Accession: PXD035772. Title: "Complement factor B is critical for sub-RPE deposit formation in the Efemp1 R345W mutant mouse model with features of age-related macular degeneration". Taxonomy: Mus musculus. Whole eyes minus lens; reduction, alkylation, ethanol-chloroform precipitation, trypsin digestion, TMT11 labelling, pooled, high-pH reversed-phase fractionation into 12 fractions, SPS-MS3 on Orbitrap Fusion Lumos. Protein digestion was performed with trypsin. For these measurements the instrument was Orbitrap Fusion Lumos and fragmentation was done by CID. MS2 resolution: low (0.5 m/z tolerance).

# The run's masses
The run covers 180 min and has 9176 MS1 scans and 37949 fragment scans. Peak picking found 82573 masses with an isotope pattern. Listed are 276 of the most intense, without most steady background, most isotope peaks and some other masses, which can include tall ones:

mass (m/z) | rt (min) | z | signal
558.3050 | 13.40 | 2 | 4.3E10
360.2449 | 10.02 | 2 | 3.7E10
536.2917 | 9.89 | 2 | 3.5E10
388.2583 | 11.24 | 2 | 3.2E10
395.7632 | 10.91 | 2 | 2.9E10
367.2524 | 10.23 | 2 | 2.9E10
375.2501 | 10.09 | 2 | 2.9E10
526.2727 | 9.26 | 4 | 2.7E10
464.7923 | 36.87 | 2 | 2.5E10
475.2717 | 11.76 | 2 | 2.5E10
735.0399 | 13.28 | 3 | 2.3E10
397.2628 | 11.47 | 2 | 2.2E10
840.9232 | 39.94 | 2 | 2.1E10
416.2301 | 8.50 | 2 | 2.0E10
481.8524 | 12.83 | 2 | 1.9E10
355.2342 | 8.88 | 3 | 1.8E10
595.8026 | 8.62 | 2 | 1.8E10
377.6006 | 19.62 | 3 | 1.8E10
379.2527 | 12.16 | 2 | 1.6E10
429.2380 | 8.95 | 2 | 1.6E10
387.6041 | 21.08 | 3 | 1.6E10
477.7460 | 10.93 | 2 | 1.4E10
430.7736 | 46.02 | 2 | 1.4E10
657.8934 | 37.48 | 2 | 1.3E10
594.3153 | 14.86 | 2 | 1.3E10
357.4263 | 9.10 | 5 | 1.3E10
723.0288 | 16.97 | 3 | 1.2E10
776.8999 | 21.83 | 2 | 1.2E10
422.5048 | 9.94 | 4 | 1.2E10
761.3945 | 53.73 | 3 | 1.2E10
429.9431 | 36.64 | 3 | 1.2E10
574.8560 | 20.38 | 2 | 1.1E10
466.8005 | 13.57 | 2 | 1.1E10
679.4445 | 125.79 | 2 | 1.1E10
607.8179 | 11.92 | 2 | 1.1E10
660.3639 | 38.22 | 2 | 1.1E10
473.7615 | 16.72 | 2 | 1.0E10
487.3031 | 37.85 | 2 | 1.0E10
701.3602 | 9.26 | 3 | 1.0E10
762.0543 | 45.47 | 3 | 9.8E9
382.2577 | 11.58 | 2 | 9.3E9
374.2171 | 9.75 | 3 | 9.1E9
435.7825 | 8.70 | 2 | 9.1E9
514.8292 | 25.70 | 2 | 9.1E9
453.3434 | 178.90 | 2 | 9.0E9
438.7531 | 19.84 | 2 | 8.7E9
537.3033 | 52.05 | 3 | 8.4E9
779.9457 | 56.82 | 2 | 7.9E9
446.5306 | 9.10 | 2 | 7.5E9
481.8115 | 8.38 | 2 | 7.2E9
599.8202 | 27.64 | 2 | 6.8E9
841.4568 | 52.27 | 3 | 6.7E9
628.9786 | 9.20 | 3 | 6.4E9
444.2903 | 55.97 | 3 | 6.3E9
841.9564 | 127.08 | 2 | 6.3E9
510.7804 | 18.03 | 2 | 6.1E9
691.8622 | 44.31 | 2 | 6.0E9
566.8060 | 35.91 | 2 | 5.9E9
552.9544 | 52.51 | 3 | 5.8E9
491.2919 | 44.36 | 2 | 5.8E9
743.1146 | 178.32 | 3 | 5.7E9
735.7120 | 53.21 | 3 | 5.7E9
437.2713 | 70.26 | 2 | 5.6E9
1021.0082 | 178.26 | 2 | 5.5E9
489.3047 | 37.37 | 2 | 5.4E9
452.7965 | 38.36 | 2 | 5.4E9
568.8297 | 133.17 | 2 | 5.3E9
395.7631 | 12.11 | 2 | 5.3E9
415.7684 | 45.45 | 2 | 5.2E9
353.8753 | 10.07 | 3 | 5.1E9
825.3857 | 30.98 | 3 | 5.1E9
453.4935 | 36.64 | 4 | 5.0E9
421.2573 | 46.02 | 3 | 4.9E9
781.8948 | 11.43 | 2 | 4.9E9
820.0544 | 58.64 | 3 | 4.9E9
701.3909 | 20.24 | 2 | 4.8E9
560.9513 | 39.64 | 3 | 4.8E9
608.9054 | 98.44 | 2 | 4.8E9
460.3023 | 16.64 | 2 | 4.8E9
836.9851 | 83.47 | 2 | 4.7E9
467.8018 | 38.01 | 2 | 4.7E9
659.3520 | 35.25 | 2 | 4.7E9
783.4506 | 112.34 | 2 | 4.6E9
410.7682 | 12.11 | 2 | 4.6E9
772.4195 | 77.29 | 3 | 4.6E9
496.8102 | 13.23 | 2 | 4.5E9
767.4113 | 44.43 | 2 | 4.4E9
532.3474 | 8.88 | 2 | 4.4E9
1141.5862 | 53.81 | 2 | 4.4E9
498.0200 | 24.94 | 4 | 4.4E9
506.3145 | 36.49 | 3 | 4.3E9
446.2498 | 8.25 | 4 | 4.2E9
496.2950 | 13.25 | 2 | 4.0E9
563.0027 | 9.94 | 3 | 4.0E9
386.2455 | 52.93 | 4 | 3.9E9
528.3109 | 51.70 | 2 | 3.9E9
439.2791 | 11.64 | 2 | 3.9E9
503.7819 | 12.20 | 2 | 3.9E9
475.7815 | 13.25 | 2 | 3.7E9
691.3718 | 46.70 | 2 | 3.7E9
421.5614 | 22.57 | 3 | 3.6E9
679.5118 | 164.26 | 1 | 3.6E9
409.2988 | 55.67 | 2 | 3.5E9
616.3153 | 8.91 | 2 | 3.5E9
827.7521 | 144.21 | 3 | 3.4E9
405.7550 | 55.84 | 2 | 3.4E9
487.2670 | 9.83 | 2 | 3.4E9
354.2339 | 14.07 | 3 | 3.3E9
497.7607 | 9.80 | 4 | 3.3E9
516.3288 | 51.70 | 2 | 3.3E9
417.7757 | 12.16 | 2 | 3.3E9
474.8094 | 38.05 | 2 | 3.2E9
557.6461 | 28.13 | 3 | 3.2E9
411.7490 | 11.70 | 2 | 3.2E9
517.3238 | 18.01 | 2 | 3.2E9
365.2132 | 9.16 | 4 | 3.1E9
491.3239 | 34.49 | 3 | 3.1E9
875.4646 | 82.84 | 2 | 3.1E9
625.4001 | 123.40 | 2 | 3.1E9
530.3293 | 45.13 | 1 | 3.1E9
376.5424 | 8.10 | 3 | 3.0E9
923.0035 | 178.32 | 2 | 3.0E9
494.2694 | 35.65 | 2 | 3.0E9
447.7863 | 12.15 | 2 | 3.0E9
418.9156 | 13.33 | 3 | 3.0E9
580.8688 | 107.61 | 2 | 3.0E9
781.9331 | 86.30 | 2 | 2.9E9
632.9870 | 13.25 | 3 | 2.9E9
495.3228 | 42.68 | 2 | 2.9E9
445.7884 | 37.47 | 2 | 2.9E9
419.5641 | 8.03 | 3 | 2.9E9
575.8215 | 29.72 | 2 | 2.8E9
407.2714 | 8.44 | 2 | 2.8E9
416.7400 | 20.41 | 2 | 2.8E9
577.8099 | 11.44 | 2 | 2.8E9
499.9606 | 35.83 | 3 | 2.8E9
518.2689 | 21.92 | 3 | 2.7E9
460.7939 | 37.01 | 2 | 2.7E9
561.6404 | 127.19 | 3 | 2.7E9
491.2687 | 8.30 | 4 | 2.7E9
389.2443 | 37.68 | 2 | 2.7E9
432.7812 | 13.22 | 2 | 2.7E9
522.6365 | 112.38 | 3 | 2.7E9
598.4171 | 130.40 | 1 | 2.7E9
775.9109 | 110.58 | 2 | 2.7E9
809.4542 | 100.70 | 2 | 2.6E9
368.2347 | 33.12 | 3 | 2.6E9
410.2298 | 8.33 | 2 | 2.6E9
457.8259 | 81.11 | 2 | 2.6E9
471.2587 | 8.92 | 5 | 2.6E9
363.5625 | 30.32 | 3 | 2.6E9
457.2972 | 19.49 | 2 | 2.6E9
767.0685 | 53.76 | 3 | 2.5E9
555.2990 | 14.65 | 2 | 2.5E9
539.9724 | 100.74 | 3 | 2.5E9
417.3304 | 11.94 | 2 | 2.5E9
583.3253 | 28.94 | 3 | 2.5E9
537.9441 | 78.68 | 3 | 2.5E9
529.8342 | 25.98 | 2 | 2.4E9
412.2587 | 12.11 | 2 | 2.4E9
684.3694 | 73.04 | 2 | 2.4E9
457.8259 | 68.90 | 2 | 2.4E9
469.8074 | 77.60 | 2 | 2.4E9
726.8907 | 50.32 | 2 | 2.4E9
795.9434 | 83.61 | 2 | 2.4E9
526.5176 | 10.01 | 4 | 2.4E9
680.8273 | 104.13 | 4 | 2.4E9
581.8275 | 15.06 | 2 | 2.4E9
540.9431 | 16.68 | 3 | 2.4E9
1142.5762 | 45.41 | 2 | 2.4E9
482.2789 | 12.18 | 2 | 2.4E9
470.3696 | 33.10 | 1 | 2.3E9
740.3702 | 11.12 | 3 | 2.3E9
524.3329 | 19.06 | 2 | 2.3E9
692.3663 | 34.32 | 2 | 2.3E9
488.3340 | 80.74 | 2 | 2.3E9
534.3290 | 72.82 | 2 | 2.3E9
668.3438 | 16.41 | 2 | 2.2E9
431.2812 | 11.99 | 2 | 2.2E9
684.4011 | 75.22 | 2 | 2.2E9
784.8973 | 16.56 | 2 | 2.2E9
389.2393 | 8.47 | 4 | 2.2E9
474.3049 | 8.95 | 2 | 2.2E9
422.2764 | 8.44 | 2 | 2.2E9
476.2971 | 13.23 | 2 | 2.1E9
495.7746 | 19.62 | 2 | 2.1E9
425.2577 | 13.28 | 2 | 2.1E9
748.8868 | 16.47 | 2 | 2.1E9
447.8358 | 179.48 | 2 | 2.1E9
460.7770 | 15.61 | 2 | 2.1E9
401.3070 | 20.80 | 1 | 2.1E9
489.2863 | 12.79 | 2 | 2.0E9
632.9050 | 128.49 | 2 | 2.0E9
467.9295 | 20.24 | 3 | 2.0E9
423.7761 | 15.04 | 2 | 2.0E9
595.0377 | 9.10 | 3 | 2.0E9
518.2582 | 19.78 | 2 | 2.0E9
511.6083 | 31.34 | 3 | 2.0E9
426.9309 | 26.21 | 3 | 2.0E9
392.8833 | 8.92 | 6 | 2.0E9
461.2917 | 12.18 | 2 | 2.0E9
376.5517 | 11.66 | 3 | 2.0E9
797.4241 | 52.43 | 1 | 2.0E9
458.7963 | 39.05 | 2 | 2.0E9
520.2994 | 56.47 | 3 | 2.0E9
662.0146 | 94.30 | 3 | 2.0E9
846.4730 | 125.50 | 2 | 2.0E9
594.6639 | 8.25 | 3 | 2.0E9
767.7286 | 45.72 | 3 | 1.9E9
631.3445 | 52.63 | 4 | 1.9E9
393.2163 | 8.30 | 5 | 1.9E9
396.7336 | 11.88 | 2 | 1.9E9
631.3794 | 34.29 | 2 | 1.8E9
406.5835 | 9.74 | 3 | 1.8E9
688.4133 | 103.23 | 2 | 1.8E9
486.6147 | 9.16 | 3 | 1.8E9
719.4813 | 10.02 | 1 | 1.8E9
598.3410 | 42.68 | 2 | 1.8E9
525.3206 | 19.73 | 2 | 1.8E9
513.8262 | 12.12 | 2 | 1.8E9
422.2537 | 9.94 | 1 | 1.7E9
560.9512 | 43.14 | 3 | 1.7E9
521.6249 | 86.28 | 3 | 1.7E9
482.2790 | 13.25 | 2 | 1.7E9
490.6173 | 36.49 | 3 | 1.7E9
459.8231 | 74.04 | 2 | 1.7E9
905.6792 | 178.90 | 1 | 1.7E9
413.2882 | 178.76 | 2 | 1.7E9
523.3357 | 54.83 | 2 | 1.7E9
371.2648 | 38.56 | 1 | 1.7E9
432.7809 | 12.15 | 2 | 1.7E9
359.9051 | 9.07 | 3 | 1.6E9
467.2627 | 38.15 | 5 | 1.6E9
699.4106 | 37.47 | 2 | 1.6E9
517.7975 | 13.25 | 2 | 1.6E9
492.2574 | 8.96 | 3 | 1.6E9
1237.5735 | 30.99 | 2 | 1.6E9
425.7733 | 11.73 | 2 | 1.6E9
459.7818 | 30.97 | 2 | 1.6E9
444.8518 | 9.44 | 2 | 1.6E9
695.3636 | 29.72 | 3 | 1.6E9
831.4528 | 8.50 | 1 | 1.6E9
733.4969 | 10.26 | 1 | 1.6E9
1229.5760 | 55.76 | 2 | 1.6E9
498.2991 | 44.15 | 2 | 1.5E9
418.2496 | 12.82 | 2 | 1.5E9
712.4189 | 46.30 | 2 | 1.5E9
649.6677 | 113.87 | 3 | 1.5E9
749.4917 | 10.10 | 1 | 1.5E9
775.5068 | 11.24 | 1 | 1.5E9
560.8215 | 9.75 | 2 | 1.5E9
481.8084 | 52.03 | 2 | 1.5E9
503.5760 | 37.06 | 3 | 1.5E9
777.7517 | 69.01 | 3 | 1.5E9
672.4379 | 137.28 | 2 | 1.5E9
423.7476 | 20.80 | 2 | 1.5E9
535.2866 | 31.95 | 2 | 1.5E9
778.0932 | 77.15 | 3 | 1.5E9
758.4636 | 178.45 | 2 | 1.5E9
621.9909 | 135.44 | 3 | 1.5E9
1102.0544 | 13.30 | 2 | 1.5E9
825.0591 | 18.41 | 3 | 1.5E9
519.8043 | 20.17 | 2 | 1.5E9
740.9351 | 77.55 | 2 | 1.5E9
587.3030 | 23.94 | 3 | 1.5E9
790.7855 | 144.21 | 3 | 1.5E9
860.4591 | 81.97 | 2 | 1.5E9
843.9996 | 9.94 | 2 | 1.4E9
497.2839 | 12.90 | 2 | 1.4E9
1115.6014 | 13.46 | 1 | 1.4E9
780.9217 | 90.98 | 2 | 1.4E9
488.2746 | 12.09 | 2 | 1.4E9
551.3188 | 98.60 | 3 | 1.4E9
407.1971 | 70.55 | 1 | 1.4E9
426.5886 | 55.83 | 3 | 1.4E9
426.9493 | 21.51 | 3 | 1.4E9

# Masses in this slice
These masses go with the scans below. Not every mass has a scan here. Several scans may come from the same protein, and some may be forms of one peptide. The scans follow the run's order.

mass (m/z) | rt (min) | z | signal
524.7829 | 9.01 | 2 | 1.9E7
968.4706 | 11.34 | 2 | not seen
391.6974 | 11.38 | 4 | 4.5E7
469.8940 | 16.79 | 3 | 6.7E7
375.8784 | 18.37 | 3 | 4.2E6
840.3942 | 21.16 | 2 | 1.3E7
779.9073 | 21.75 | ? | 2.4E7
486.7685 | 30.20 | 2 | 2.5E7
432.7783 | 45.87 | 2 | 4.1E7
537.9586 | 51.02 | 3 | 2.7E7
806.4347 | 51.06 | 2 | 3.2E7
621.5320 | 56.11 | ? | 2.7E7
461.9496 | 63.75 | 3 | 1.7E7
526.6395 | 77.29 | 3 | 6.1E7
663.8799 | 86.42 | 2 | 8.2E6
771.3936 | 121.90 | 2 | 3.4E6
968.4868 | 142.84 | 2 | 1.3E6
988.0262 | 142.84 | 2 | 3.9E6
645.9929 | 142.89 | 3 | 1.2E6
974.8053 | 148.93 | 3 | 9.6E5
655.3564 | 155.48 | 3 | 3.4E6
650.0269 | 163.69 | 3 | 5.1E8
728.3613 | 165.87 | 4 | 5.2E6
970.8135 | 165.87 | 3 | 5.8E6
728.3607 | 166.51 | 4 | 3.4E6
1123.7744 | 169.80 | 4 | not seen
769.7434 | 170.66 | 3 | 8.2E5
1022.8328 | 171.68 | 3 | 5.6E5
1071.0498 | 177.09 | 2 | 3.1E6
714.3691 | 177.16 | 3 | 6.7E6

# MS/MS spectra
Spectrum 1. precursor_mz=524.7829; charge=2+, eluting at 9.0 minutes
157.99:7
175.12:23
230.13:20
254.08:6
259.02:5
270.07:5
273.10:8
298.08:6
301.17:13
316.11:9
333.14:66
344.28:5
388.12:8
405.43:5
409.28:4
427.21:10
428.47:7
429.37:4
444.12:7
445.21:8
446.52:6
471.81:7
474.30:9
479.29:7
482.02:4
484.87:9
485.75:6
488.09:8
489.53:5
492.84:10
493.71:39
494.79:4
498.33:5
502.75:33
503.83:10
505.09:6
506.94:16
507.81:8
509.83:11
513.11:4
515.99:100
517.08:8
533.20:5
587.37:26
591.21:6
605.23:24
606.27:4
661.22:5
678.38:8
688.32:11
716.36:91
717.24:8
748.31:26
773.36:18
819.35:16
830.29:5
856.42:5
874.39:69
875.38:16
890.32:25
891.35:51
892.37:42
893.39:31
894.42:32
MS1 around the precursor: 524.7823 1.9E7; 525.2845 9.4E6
Likeliest peptide: (tmt)-ASQAEGTR
Confidence in the match: firm
Fragment assignments: 175.12 y1 +R; 333.14 y3 +GT; 533.20 y5 +AE; 661.22 y6 +Q; 748.31 y7 +S; 301.17 b1 +(tmt)-A; 388.12 b2 +S; 587.37 b4 +QA; 716.36 b5 +E; 773.36 b6 +G; 874.39 b7 +T; 157.99 y1-NH3; 259.02 y2-NH3; 316.11 y3-NH3; 444.12 y4-H2O; 445.21 y4-NH3; 498.33 b3-H2O; 856.42 b7-H2O; 273.10 a1; 688.32 a5; 515.99 parent-H2O++; 717.24 b5 13C; 875.38 b7 13C

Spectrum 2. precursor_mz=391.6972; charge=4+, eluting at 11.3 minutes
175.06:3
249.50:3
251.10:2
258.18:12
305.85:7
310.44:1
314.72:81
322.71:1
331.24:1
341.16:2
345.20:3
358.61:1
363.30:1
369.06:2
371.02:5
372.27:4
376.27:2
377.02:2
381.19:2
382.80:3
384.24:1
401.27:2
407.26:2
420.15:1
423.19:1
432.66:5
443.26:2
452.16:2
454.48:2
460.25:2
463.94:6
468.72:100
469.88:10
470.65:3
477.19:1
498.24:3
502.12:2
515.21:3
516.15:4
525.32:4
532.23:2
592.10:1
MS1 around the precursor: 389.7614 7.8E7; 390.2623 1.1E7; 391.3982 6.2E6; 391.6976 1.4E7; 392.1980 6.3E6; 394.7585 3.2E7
Likeliest peptide: (tmt)-DRC(cam)C(cam)DIPSRR
Confidence in the match: firm
Fragment assignments: 175.06 y1 +R; 515.21 y4 +PSR; 258.18 y4++; 314.72 y5++ +I; 372.27 y6++ +D; 345.20 b1 +(tmt)-D; 468.72 b5++; 525.32 b6++ +I; 498.24 y4-NH3

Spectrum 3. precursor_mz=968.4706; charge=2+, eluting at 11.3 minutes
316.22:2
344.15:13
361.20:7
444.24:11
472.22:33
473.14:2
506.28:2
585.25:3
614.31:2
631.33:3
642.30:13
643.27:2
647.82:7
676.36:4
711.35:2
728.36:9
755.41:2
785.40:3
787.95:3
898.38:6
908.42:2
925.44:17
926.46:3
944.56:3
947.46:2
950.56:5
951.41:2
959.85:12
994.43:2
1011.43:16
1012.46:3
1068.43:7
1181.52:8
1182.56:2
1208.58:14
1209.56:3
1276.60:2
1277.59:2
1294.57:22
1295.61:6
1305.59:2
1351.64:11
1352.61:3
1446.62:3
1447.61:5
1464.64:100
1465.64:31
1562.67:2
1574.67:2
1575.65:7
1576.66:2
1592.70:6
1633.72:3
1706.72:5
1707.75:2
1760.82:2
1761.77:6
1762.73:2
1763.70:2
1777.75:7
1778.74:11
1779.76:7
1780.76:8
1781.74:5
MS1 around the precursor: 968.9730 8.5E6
Likeliest peptide: (tmt)-NQP(ox)GP(ox)P(ox)GP(ox)P(ox)GPP(ox)GSAGAR
Confidence in the match: fair
Fragment assignments: 631.33 y7; 728.36 y8 +P; 785.40 y9 +G; 898.38 y10 +P(ox); 1011.43 y11 +P(ox); 1068.43 y12 +G; 1181.52 y13 +P(ox); 1294.57 y14 +P(ox); 647.82 y14++; 1351.64 y15 +G; 676.36 y15++; 1464.64 y16 +P(ox); 1592.70 y17 +Q; 344.15 b1 +(tmt)-N; 472.22 b2 +Q; 585.25 b3 +P(ox); 642.30 b4 +G; 755.41 b5 +P(ox); 925.44 b7 +P(ox)G; 1208.58 b10 +P(ox)P(ox)G; 1305.59 b11 +P; 1562.67 b14 +P(ox)GS; 1633.72 b15 +A; 1761.77 b17 +GA; 711.35 y8-NH3; 994.43 y11-NH3; 1276.60 y14-H2O; 1446.62 y16-H2O; 1574.67 y17-H2O; 1575.65 y17-NH3; 908.42 b7-NH3; 316.22 a1; 444.24 a2; 473.14 b2 13C; 643.27 b4 13C; 926.46 b7 13C; 1012.46 y11 13C; 1182.56 y13 13C; 1209.56 b10 13C; 1295.61 y14 13C; 1352.61 y15 13C; 1465.64 y16 13C; 1576.66 y17-NH3 13C; 1762.73 b17 13C

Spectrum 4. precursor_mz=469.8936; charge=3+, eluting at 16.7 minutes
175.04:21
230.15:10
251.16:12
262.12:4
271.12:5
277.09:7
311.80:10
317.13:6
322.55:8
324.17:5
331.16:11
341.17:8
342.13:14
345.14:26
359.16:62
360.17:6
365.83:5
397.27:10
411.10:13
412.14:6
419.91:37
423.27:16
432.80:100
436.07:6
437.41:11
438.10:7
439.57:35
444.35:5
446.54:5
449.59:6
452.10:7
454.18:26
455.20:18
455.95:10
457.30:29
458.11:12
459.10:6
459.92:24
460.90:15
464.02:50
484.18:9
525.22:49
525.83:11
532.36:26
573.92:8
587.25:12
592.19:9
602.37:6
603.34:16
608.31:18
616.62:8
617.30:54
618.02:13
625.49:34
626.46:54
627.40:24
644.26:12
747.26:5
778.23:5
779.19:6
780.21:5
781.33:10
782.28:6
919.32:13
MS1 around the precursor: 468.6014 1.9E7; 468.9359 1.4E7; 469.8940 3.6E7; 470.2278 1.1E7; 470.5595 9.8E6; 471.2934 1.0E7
Compared with scan 2, this peptide measures about 156.10 Da lighter. Recurring here: scan 2's b1, b6++ and y1. Shifted by that mass: scan 2's y4 to 359.16 (y3 here).
Likeliest peptide: (tmt)-DRC(cam)C(cam)DIPSR
Confidence in the match: firm
Fragment assignments: 175.04 y1 +R; 262.12 y2 +S; 359.16 y3 +P; 587.25 y5 +DI; 747.26 y6 +C(cam); 454.18 y7++ +C(cam); 532.36 y8++ +R; 345.14 b1 +(tmt)-D; 251.16 b2++ +R; 331.16 b3++ +C(cam); 411.10 b4++ +C(cam); 525.22 b6++ +DI; 573.92 b7++ +P; 617.30 b8++ +S; 341.17 y3-H2O; 342.13 y3-NH3; 484.18 b2-NH3; 644.26 b3-NH3; 608.31 b8-H2O++; 317.13 a1; 464.02 parent-H2O+++; 360.17 y3 13C

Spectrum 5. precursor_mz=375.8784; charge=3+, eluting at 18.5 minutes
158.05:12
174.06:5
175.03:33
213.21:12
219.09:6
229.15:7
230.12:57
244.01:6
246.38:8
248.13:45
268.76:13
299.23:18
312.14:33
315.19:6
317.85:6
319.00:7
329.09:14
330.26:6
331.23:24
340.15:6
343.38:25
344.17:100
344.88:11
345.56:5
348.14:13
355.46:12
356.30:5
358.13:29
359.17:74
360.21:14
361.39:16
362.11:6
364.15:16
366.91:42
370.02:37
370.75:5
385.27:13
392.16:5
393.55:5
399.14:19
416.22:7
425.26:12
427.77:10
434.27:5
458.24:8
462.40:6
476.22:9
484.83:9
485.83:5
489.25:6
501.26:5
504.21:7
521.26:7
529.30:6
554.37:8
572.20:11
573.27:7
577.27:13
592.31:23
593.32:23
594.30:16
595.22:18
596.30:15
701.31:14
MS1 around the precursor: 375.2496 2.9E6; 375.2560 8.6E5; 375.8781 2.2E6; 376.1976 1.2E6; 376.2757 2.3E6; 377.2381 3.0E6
Likeliest peptide: (tmt)-EVNEIHR
Confidence in the match: good
Fragment assignments: 175.03 y1 +R; 312.14 y2 +H; 425.26 y3 +I; 213.21 y3++; 359.17 b1 +(tmt)-E; 458.24 b2 +V; 572.20 b3 +N; 701.31 b4 +E; 476.22 b6++ +IH; 158.05 y1-NH3; 331.23 a1; 370.02 parent-H2O+++; 360.21 b1 13C

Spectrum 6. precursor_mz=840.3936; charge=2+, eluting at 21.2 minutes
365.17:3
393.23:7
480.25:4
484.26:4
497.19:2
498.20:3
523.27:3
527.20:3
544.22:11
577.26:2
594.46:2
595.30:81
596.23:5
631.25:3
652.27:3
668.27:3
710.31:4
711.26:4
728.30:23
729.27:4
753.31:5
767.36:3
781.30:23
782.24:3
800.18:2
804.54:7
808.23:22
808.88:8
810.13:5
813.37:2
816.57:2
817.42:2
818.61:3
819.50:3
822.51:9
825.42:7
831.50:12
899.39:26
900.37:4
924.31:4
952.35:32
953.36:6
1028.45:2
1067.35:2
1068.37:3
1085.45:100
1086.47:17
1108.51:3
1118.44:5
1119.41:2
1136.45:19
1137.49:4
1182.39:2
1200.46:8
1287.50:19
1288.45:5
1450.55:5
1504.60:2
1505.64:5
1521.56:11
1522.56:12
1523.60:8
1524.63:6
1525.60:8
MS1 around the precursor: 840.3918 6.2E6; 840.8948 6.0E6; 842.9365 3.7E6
Likeliest peptide: (tmt)-YSDGEGNPSPSQGR
Confidence in the match: firm
Fragment assignments: 544.22 y5; 631.25 y6 +S; 728.30 y7 +P; 899.39 y9 +GN; 1028.45 y10 +E; 1085.45 y11 +G; 1200.46 y12 +D; 1287.50 y13 +S; 393.23 b1 +(tmt)-Y; 480.25 b2 +S; 595.30 b3 +D; 652.27 b4 +G; 781.30 b5 +E; 952.35 b7 +GN; 1136.45 b9 +PS; 1505.64 b13; 527.20 y5-NH3; 710.31 y7-H2O; 825.42 y8-NH3; 1067.35 y11-H2O; 1068.37 y11-NH3; 1182.39 y12-H2O; 577.26 b3-H2O; 1118.44 b9-H2O; 365.17 a1; 753.31 a5; 1108.51 a9; 831.50 parent-H2O++; 596.23 b3 13C; 729.27 y7 13C; 782.24 b5 13C; 900.37 y9 13C; 953.36 b7 13C; 1086.47 y11 13C; 1137.49 b9 13C; 1288.45 y13 13C

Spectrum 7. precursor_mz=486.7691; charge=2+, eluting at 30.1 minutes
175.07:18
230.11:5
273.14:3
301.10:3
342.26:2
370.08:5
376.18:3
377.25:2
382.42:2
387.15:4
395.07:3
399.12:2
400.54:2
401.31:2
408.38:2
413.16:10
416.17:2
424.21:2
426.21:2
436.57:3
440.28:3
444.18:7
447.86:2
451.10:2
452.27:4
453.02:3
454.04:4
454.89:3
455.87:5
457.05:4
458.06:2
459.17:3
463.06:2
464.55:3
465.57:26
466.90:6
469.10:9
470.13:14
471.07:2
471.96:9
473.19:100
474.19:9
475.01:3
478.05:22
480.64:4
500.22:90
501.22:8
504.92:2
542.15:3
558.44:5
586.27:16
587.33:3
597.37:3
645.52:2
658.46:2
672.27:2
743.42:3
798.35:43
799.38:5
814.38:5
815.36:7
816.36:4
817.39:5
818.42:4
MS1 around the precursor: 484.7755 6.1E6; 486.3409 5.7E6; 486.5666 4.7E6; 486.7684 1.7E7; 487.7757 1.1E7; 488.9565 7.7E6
Likeliest peptide: (tmt)-AGDLPDR
Confidence in the match: fair
Fragment assignments: 175.07 y1 +R; 387.15 y3 +PD; 500.22 y4 +L; 672.27 y6 +GD; 301.10 b1 +(tmt)-A; 473.19 b3 +GD; 586.27 b4 +L; 798.35 b6 +PD; 370.08 y3-NH3; 474.19 b3 13C; 501.22 y4 13C; 587.33 b4 13C; 799.38 b6 13C

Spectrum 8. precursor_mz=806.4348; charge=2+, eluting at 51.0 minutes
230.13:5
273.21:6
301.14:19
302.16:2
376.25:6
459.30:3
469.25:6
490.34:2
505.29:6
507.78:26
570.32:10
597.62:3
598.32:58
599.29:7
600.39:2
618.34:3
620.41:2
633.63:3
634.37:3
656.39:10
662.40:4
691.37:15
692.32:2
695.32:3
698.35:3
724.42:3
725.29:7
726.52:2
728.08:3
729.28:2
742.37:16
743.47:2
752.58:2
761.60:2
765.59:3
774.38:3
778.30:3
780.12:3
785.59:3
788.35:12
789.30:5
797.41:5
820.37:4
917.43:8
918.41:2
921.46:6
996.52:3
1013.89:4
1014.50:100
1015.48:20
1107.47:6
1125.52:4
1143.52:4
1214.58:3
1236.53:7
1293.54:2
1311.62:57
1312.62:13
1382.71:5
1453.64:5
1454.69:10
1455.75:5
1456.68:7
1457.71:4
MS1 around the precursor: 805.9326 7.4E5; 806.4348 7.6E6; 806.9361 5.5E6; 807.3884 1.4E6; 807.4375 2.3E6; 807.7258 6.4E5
Likeliest peptide: (tmt)-APAEPPEGEEK(tmt)
Confidence in the match: firm
Fragment assignments: 376.25 y1 +K(tmt); 505.29 y2 +E; 634.37 y3 +E; 691.37 y4 +G; 820.37 y5 +E; 917.43 y6 +P; 459.30 y6++; 1014.50 y7 +P; 507.78 y7++; 1143.52 y8 +E; 1214.58 y9 +A; 1311.62 y10 +P; 656.39 y10++; 301.14 b1 +(tmt)-A; 469.25 b3 +PA; 598.32 b4 +E; 695.32 b5 +P; 921.46 b7 +PE; 1107.47 b9 +GE; 1236.53 b10 +E; 996.52 y7-H2O; 1125.52 y8-H2O; 1293.54 y10-H2O; 774.38 b6-H2O; 273.21 a1; 570.32 a4; 797.41 parent-H2O++; 599.29 b4 13C; 692.32 y4 13C; 918.41 y6 13C; 1015.48 y7 13C; 1312.62 y10 13C

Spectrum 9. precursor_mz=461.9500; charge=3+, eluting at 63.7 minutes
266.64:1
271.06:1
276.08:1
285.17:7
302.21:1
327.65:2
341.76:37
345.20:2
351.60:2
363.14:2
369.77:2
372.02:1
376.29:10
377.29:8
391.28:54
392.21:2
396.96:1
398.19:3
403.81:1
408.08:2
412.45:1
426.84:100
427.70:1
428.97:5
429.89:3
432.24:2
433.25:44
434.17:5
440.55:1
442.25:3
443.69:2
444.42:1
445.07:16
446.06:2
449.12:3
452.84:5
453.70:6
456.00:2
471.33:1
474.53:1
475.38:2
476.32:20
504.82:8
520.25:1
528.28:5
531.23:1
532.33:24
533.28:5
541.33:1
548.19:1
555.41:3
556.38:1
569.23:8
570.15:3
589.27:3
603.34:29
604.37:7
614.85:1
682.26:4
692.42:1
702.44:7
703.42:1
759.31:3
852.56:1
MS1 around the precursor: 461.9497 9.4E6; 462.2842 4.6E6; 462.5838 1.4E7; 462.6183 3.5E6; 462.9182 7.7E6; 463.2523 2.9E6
Likeliest peptide: (tmt)-DSHLVAVGK(tmt)
Confidence in the match: firm
Fragment assignments: 376.29 y1 +K(tmt); 433.25 y2 +G; 532.33 y3 +V; 603.34 y4 +A; 702.44 y5 +V; 351.60 y5++; 432.24 b2 +(tmt)-DS; 569.23 b3 +H; 285.17 b3++; 682.26 b4 +L; 341.76 b4++; 391.28 b5++ +V; 426.84 b6++ +A; 476.32 b7++ +V; 504.82 b8++ +G; 434.17 y2 13C; 533.28 y3 13C; 570.15 b3 13C; 604.37 y4 13C; 703.42 y5 13C

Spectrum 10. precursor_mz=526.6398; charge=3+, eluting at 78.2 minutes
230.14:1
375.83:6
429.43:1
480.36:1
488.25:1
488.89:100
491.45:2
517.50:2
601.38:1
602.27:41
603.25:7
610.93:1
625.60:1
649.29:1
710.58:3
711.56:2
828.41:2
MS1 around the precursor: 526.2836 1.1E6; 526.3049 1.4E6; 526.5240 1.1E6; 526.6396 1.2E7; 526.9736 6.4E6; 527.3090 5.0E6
Likeliest peptide: (tmt)-VSADPEFARK(tmt)
Confidence in the match: firm
Fragment assignments: 375.83 y4++; 488.89 y6++ +PE; 602.27 b4; 828.41 b6 +PE

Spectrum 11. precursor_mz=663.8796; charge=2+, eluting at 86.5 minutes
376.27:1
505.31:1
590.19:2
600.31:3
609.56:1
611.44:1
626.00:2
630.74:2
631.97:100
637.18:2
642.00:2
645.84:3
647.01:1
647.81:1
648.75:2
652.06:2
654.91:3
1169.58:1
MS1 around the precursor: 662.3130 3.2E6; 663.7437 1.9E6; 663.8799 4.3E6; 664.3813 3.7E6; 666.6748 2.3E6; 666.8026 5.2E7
Likeliest peptide: (tmt)-GAM(ox)TMLTK(tmt)
Confidence in the match: fair
Other candidates: (tmt)-GAMTM(ox)LTK(tmt) [speculative]
Fragment assignments, taking the likeliest candidate: 376.27 y1 +K(tmt); 654.91 parent-H2O++

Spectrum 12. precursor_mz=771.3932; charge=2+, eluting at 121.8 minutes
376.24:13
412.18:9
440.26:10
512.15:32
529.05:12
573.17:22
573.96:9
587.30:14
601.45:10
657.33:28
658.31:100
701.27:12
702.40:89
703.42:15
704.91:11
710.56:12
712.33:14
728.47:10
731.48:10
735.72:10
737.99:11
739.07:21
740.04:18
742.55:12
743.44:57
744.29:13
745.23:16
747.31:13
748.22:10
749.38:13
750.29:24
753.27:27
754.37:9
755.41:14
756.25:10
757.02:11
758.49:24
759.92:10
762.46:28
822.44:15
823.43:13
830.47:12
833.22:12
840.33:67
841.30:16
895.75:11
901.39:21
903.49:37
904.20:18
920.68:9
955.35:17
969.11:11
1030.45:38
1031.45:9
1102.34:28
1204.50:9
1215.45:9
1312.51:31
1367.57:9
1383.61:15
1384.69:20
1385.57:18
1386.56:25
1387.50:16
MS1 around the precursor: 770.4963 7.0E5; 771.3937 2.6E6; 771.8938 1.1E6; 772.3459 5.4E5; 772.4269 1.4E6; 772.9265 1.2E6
Likeliest peptide: (tmt)-PLFDQAESSYR
Confidence in the match: firm
Fragment assignments: 512.15 y4; 712.33 y6 +AE; 840.33 y7 +Q; 955.35 y8 +D; 1102.34 y9 +F; 1215.45 y10 +L; 440.26 b2 +(tmt)-PL; 587.30 b3 +F; 702.40 b4 +D; 830.47 b5 +Q; 901.39 b6 +A; 1030.45 b7 +E; 1204.50 b9 +SS; 1367.57 b10 +Y; 412.18 a2; 762.46 parent-H2O++; 703.42 b4 13C; 841.30 y7 13C; 1031.45 b7 13C

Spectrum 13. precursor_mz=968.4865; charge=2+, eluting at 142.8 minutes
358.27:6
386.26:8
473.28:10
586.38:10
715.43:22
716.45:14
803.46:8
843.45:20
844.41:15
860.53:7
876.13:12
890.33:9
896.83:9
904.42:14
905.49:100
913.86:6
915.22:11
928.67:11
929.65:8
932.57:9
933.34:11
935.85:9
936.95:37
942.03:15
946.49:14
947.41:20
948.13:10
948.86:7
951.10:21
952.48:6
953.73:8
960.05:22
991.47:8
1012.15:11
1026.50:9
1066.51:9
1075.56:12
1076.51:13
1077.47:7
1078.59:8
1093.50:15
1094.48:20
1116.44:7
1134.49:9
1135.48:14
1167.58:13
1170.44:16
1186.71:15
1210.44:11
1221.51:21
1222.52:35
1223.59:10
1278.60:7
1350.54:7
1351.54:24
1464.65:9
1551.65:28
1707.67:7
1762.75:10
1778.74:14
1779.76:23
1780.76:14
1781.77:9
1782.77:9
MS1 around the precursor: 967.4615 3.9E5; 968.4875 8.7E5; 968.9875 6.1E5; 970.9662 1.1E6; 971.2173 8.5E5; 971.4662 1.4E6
Likeliest peptide: (tmt)-GVSLESGSFPSYSAYR
Confidence in the match: firm
Fragment assignments: 843.45 y7; 1134.49 y10 +GSF; 1221.51 y11 +S; 1350.54 y12 +E; 386.26 b2 +(tmt)-GV; 473.28 b3 +S; 586.38 b4 +L; 715.43 b5 +E; 946.49 b8 +SGS; 1093.50 b9 +F; 1116.44 y10-H2O; 1075.56 b9-H2O; 358.27 a2

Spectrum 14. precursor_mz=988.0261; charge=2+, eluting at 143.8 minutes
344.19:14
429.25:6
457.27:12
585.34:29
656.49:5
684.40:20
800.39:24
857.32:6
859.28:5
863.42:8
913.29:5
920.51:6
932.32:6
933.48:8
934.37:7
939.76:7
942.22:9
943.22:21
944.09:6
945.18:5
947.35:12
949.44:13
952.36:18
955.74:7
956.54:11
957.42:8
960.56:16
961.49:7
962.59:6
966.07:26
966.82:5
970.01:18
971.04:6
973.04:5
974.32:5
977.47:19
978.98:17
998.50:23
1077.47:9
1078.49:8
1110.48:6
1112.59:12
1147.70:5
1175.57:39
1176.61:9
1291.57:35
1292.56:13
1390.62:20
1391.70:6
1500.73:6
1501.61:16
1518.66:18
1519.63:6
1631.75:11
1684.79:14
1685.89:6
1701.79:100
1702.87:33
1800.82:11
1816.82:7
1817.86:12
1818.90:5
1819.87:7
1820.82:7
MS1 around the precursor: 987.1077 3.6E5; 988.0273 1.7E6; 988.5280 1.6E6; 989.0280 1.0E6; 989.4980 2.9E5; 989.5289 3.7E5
Likeliest peptide: unidentified

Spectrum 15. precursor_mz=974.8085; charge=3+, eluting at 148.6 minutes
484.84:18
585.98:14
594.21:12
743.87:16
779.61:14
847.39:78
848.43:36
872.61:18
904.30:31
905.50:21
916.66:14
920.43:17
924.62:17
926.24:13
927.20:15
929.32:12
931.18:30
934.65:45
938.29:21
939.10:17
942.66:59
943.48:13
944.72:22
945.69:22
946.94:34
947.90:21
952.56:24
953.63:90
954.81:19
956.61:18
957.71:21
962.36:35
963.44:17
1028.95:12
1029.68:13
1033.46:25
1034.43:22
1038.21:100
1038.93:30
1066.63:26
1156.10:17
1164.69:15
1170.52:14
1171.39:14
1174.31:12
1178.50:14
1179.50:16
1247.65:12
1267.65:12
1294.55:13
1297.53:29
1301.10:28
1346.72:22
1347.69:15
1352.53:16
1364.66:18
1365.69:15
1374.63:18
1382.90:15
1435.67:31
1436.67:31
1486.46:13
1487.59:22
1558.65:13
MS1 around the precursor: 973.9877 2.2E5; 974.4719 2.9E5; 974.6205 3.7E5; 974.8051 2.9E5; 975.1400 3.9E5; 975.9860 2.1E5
Likeliest peptide: (tmt)-VFGETTNSLSVAW(ox)DHADGPVQQYR
Confidence in the match: fair
Fragment assignments: 594.21 y4; 847.39 y7 +GPV; 962.36 y8 +D; 1033.46 y9 +A; 1170.52 y10 +H; 1487.59 y12 +W(ox)D; 1558.65 y13 +A; 929.32 y16++ +LSV; 1297.53 y23++; 1178.50 b9; 1364.66 b11 +SV; 1435.67 b12 +A; 945.69 b15++ +W(ox)DH; 1038.21 b17++ +AD; 1374.63 b23++; 1247.65 b10-H2O; 1346.72 b11-H2O; 1156.10 b20-H2O++; 848.43 y7 13C; 963.44 y8 13C; 1347.69 b11-H2O 13C; 1365.69 b11 13C; 1436.67 b12 13C

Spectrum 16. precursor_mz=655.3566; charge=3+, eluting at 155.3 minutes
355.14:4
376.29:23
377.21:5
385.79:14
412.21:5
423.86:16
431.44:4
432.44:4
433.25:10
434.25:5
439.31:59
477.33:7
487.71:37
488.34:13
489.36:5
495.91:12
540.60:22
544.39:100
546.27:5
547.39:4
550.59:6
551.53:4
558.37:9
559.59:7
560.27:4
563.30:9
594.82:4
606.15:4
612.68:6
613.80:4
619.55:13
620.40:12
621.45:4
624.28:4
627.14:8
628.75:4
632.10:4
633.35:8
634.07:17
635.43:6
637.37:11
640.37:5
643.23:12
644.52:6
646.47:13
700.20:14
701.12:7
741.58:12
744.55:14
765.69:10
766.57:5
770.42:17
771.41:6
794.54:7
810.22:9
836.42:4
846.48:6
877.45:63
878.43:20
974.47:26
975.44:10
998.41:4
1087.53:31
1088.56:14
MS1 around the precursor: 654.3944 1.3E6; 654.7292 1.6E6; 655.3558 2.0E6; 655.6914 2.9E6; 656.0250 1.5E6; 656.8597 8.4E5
Likeliest peptide: (tmt)-GYLGPEQLP(ox)DC(cam)LK(tmt)
Confidence in the match: fair
Fragment assignments: 376.29 y1 +K(tmt); 877.45 y5; 439.31 y5++; 495.91 y6++ +L; 624.28 y8++ +EQ; 563.30 b3 +(tmt)-GYL; 846.48 b6 +GPE; 423.86 b6++; 974.47 b7 +Q; 487.71 b7++; 1087.53 b8 +L; 544.39 b8++; 377.21 y1 13C; 878.43 y5 13C; 975.44 b7 13C; 1088.56 b8 13C

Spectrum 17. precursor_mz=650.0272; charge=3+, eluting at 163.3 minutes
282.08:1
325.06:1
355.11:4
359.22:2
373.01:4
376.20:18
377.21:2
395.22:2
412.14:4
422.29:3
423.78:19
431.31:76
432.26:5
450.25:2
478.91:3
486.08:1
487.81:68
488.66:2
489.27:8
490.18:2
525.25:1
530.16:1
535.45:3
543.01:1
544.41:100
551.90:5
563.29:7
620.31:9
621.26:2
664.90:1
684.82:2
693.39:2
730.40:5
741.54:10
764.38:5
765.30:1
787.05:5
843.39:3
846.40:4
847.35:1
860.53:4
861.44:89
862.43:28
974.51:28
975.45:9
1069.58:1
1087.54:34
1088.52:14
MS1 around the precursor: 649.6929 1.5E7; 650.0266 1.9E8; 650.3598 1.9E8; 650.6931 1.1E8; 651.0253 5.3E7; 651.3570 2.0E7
Likeliest peptide: (tmt)-GYLGPEQLPDC(cam)LK(tmt)
Confidence in the match: firm
Fragment assignments: 376.20 y1 +K(tmt); 489.27 y2 +L; 764.38 y4 +DC(cam); 861.44 y5 +P; 431.31 y5++; 551.90 y7++ +QL; 450.25 b2 +(tmt)-GY; 563.29 b3 +L; 620.31 b4 +G; 846.40 b6 +PE; 423.78 b6++; 1087.54 b8 +QL; 544.41 b8++; 730.40 b11++ +PDC(cam); 787.05 b12++ +L; 843.39 y5-H2O; 422.29 a2; 487.81 y6++ or b7++; 974.51 y6 or b7; 377.21 y1 13C; 490.18 y2 13C; 621.26 b4 13C; 765.30 y4 13C; 847.35 b6 13C; 862.43 y5 13C; 1088.52 b8 13C

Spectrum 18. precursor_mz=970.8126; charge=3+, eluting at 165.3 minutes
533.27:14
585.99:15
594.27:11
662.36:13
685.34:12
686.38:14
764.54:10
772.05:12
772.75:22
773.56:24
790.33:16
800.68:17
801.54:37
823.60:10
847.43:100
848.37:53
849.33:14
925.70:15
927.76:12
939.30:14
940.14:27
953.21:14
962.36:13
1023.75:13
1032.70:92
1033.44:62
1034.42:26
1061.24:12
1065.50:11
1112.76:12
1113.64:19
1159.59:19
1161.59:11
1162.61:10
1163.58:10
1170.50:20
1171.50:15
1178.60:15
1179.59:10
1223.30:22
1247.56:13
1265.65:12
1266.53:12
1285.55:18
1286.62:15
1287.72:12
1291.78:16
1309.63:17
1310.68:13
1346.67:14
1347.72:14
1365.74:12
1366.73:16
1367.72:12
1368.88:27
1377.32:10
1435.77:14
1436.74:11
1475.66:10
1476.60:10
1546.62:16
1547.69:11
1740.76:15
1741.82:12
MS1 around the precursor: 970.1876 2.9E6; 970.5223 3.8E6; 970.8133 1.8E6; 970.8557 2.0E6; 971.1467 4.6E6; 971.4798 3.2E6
Likeliest peptide: (tmt)-VFGETTNSLSVAW(kyn)DHADGPVQQYR
Confidence in the match: good
Fragment assignments: 594.27 y4; 790.33 y6 +PV; 847.43 y7 +G; 962.36 y8 +D; 1033.44 y9 +A; 1170.50 y10 +H; 1285.55 y11 +D; 1475.66 y12 +W(kyn); 1546.62 y13 +A; 823.60 y14++ +V; 1291.78 y23++; 533.27 b3 +(tmt)-VFG; 662.36 b4 +E; 1065.50 b8; 1178.60 b9 +L; 1265.65 b10 +S; 1435.77 b12 +VA; 1740.76 b14 +W(kyn)D; 939.30 b15++ +H; 1032.70 b17++ +AD; 1061.24 b18++ +G; 1223.30 b21++ +PVQ; 1368.88 b23++ +QY; 1247.56 b10-H2O; 1346.67 b11-H2O; 848.37 y7 13C; 1034.42 y9 13C; 1171.50 y10 13C; 1179.59 b9 13C; 1266.53 b10 13C; 1286.62 y11 13C; 1347.72 b11-H2O 13C; 1436.74 b12 13C; 1476.60 y12 13C; 1547.69 y13 13C; 1741.82 b14 13C

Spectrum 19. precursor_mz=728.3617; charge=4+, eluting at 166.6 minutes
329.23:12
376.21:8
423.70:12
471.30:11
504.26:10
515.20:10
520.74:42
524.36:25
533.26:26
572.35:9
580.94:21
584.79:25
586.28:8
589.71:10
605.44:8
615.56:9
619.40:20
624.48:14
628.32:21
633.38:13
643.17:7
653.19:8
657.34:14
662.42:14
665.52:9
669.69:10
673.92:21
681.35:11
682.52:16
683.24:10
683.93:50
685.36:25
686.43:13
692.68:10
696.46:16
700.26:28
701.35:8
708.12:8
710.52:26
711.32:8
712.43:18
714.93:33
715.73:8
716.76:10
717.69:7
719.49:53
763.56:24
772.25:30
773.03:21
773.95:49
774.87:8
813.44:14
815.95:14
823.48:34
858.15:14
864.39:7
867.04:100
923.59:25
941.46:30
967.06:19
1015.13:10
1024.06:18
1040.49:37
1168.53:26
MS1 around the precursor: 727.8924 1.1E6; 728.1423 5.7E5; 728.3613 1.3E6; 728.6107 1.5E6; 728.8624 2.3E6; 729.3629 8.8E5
The same neutral mass as scan 18, at another charge. Shared peaks include scan 18's b3, b4 and y14++.
Likeliest peptide: (tmt)-VFGETTNSLSVAW(kyn)DHADGPVQQYR
Confidence in the match: good
Fragment assignments: 643.17 y11++; 773.95 y13++ +AW(kyn); 823.48 y14++ +V; 867.04 y15++ +S; 923.59 y16++ +L; 967.06 y17++ +S; 329.23 b1 +(tmt)-V; 533.26 b3 +FG; 662.42 b4 +E; 763.56 b5 +T; 864.39 b6 +T; 813.44 b13++

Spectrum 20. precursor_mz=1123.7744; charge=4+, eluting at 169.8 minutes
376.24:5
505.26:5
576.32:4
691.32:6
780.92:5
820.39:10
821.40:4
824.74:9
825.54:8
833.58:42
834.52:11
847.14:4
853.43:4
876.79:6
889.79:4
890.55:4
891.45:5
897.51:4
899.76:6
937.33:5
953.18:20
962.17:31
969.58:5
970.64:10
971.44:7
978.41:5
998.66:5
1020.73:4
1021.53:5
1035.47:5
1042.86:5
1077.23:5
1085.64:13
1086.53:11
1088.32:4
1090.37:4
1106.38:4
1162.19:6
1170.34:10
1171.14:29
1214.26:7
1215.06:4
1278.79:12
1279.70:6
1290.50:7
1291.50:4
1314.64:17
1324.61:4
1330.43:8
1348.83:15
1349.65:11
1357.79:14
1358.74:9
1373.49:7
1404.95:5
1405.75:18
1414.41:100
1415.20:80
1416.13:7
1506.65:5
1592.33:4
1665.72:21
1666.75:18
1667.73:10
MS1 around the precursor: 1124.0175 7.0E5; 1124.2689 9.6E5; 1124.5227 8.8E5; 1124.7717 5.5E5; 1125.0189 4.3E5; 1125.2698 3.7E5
Likeliest peptide: (tmt)-LEDQM(ox)QEDREEGSFTEGLSEASLPSGLM(ox)EGSAEDAEK(tmt)
Confidence in the match: good
Fragment assignments: 376.24 y1 +K(tmt); 505.26 y2 +E; 576.32 y3 +A; 691.32 y4 +D; 820.39 y5 +E; 891.45 y6 +A; 978.41 y7 +S; 1035.47 y8 +G; 1665.72 y14; 833.58 y14++; 1077.23 y19++; 853.43 b12++; 970.64 b14++ +SF; 1085.64 b16++ +TE; 1170.34 b18++ +GL; 1214.26 b19++ +S; 1278.79 b20++ +E; 1357.79 b22++ +AS; 1414.41 b23++ +L; 1348.83 b22-H2O++; 821.40 y5 13C; 1666.75 y14 13C

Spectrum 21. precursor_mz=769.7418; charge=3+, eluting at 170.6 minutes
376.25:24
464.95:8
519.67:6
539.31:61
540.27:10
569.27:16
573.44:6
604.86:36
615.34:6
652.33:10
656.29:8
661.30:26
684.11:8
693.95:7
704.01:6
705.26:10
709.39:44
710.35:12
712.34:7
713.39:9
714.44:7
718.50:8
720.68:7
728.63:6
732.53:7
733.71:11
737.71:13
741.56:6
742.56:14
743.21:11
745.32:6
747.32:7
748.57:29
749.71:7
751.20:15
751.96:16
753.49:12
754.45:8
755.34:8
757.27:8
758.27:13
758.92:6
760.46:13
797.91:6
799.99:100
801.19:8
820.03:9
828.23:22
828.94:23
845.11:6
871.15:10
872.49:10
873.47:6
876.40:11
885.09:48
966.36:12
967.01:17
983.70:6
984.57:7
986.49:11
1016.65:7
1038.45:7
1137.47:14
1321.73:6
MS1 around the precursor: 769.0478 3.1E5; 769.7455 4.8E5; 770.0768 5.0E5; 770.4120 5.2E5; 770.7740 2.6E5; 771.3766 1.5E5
Likeliest peptide: (tmt)-LM(ox)NDM(ox)TAVALNYGIYK(tmt)
Confidence in the match: firm
Fragment assignments: 376.25 y1 +K(tmt); 539.31 y2 +Y; 652.33 y3 +I; 709.39 y4 +G; 872.49 y5 +Y; 986.49 y6 +N; 1038.45 b7; 1137.47 b8 +V; 569.27 b8++; 604.86 b9++ +A; 1321.73 b10 +L; 661.30 b10++; 718.50 b11++ +N; 799.99 b12++ +Y; 828.23 b13++ +G; 885.09 b14++ +I; 966.36 b15++ +Y; 712.34 y11-H2O++; 540.27 y2 13C; 710.35 y4 13C; 873.47 y5 13C

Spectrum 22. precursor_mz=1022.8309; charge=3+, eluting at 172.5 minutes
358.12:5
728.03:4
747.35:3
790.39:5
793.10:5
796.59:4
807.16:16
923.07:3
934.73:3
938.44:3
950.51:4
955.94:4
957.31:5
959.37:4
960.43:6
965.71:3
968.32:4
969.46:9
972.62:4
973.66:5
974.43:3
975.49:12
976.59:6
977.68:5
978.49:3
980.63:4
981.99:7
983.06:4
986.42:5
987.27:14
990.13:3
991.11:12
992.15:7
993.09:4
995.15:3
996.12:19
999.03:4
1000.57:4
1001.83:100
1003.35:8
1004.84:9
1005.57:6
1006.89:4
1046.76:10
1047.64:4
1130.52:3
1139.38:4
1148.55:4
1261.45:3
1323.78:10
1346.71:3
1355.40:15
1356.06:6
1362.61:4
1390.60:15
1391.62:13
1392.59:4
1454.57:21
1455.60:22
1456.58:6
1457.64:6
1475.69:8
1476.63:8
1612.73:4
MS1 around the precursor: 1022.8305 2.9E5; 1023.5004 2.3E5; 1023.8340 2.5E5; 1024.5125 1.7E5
Likeliest peptide: (tmt)-QPEYLDATGGTLHPYQM(ox)EGLNW(diox)LR
Confidence in the match: tentative
Other candidates: (tmt)-QPEYLDATGGTLHP(ox)YQMEGLNW(diox)LR [speculative]
Fragment assignments, taking the likeliest candidate: 790.39 y6; 1454.57 y11; 796.59 y12++ +H; 960.43 y16++; 1046.76 y18++ +AT; 1355.40 y23++; 358.12 b1 +(tmt)-Q; 747.35 b4 +PEY; 975.49 b6 +LD; 1261.45 b10; 1362.61 b11 +T; 1475.69 b12 +L; 1612.73 b13 +H; 807.16 b13++; 1390.60 b22++; 1001.83 y17-H2O++; 976.59 b6 13C; 1455.60 y11 13C; 1476.63 b12 13C

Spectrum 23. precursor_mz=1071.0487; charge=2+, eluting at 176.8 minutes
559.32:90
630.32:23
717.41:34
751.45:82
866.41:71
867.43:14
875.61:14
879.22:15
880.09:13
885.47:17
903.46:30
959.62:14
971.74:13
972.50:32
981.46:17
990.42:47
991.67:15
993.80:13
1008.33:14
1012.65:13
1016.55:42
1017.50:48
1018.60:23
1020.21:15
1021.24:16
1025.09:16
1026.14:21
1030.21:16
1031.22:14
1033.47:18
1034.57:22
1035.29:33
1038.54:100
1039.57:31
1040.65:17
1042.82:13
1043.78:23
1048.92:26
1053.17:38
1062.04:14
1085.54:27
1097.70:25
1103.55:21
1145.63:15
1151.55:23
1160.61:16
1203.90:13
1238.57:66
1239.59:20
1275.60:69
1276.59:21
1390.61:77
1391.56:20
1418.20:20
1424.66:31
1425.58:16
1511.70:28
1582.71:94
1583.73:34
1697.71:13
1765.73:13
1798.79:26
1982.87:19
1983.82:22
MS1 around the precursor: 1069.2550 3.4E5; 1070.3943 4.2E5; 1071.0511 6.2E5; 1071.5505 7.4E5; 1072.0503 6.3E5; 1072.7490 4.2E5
Likeliest peptide: (tmt)-LTDASWSIGDDNFNK(tmt)
Confidence in the match: firm
Fragment assignments: 751.45 y4; 866.41 y5 +D; 981.46 y6 +D; 1038.54 y7 +G; 1151.55 y8 +I; 1238.57 y9 +S; 1424.66 y10 +W; 1511.70 y11 +S; 1582.71 y12 +A; 1697.71 y13 +D; 1798.79 y14 +T; 559.32 b3 +(tmt)-LTD; 630.32 b4 +A; 717.41 b5 +S; 903.46 b6 +W; 990.42 b7 +S; 1103.55 b8 +I; 1160.61 b9 +G; 1275.60 b10 +D; 1390.61 b11 +D; 1765.73 b14 +NFN; 885.47 b6-H2O; 972.50 b7-H2O; 1085.54 b8-H2O; 1062.04 parent-H2O++; 867.43 y5 13C; 1039.57 y7 13C; 1239.59 y9 13C; 1276.59 b10 13C; 1391.56 b11 13C; 1425.58 y10 13C; 1583.73 y12 13C

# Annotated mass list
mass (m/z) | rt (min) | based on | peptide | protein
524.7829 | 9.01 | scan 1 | (tmt)-ASQAEGTR | Eef1d (or a close relative)
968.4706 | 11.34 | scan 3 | (tmt)-NQP(ox)GP(ox)P(ox)GP(ox)P(ox)GPP(ox)GSAGAR (uncertain) | Col12a1, if the peptide is right
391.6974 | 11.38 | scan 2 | (tmt)-DRC(cam)C(cam)DIPSRR | Col12a1
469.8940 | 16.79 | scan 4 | (tmt)-DRC(cam)C(cam)DIPSR | Col12a1
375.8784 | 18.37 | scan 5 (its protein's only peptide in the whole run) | (tmt)-EVNEIHR | Parp14 (rests on one peptide)
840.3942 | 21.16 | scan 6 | (tmt)-YSDGEGNPSPSQGR | Col12a1
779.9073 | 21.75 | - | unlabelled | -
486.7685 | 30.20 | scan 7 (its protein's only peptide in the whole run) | (tmt)-AGDLPDR (uncertain) | Slc6a1, if the peptide is right (rests on one peptide)
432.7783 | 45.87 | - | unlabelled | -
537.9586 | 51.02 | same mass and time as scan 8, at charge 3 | (tmt)-APAEPPEGEEK(tmt) | Chd4
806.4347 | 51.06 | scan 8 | (tmt)-APAEPPEGEEK(tmt) | Chd4
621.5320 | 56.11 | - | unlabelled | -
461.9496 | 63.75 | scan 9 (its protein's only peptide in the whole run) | (tmt)-DSHLVAVGK(tmt) | Dnase1 (rests on one peptide)
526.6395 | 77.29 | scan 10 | (tmt)-VSADPEFARK(tmt) | Cbr2
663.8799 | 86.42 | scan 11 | (tmt)-GAM(ox)TMLTK(tmt) (site uncertain) | Cbr2
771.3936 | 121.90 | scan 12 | (tmt)-PLFDQAESSYR | Eef1d (or a close relative)
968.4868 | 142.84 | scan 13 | (tmt)-GVSLESGSFPSYSAYR | Col12a1
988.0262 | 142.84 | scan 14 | unlabelled | -
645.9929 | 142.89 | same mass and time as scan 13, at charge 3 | (tmt)-GVSLESGSFPSYSAYR | Col12a1
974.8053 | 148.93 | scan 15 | (tmt)-VFGETTNSLSVAW(ox)DHADGPVQQYR (uncertain) | Col12a1, if the peptide is right
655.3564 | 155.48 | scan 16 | (tmt)-GYLGPEQLP(ox)DC(cam)LK(tmt) (uncertain) | Mdh2, if the peptide is right
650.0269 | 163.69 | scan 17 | (tmt)-GYLGPEQLPDC(cam)LK(tmt) | Mdh2
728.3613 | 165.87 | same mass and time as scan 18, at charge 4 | (tmt)-VFGETTNSLSVAW(kyn)DHADGPVQQYR | Col12a1
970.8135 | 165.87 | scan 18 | (tmt)-VFGETTNSLSVAW(kyn)DHADGPVQQYR | Col12a1
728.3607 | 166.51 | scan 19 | (tmt)-VFGETTNSLSVAW(kyn)DHADGPVQQYR | Col12a1
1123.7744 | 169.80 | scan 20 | (tmt)-LEDQM(ox)QEDREEGSFTEGLSEASLPSGLM(ox)EGSAEDAEK(tmt) | Cavin2
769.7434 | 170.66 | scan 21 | (tmt)-LM(ox)NDM(ox)TAVALNYGIYK(tmt) | Hsph1
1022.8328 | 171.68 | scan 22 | (tmt)-QPEYLDATGGTLHPYQM(ox)EGLNW(diox)LR (site uncertain) | Chd4
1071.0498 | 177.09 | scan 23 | (tmt)-LTDASWSIGDDNFNK(tmt) | Col12a1
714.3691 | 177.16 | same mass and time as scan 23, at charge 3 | (tmt)-LTDASWSIGDDNFNK(tmt) | Col12a1

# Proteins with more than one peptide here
- Scans 1 and 12: 2 peptides of Isoform 3 of Elongation factor 1-delta (Eef1d, P57776-3). These scans cover residues 127-137 and 278-285 of its 660 residues. Each could also come from a close relative.
- Scans 2, 4, 6, 13, 18, 19 and 23: 6 peptides of Collagen alpha-1(XII) chain (Col12a1, Q60847). These scans cover residues 2010-2023, 2035-2058, 2329-2343, 2541-2556 and 2720-2729 of its 3120 residues. Scans 3 and 15 may belong here too.
- Scans 8 and 22: 2 peptides of Chromodomain-helicase-DNA-binding protein 4 (Chd4, Q6PDQ2). These scans cover residues 708-731 and 1610-1620 of its 1915 residues.
- Scans 10 and 11: 2 peptides of Carbonyl reductase [NADPH] 2 (Cbr2, P08074). These scans cover residues 154-161 and 190-199 of its 244 residues.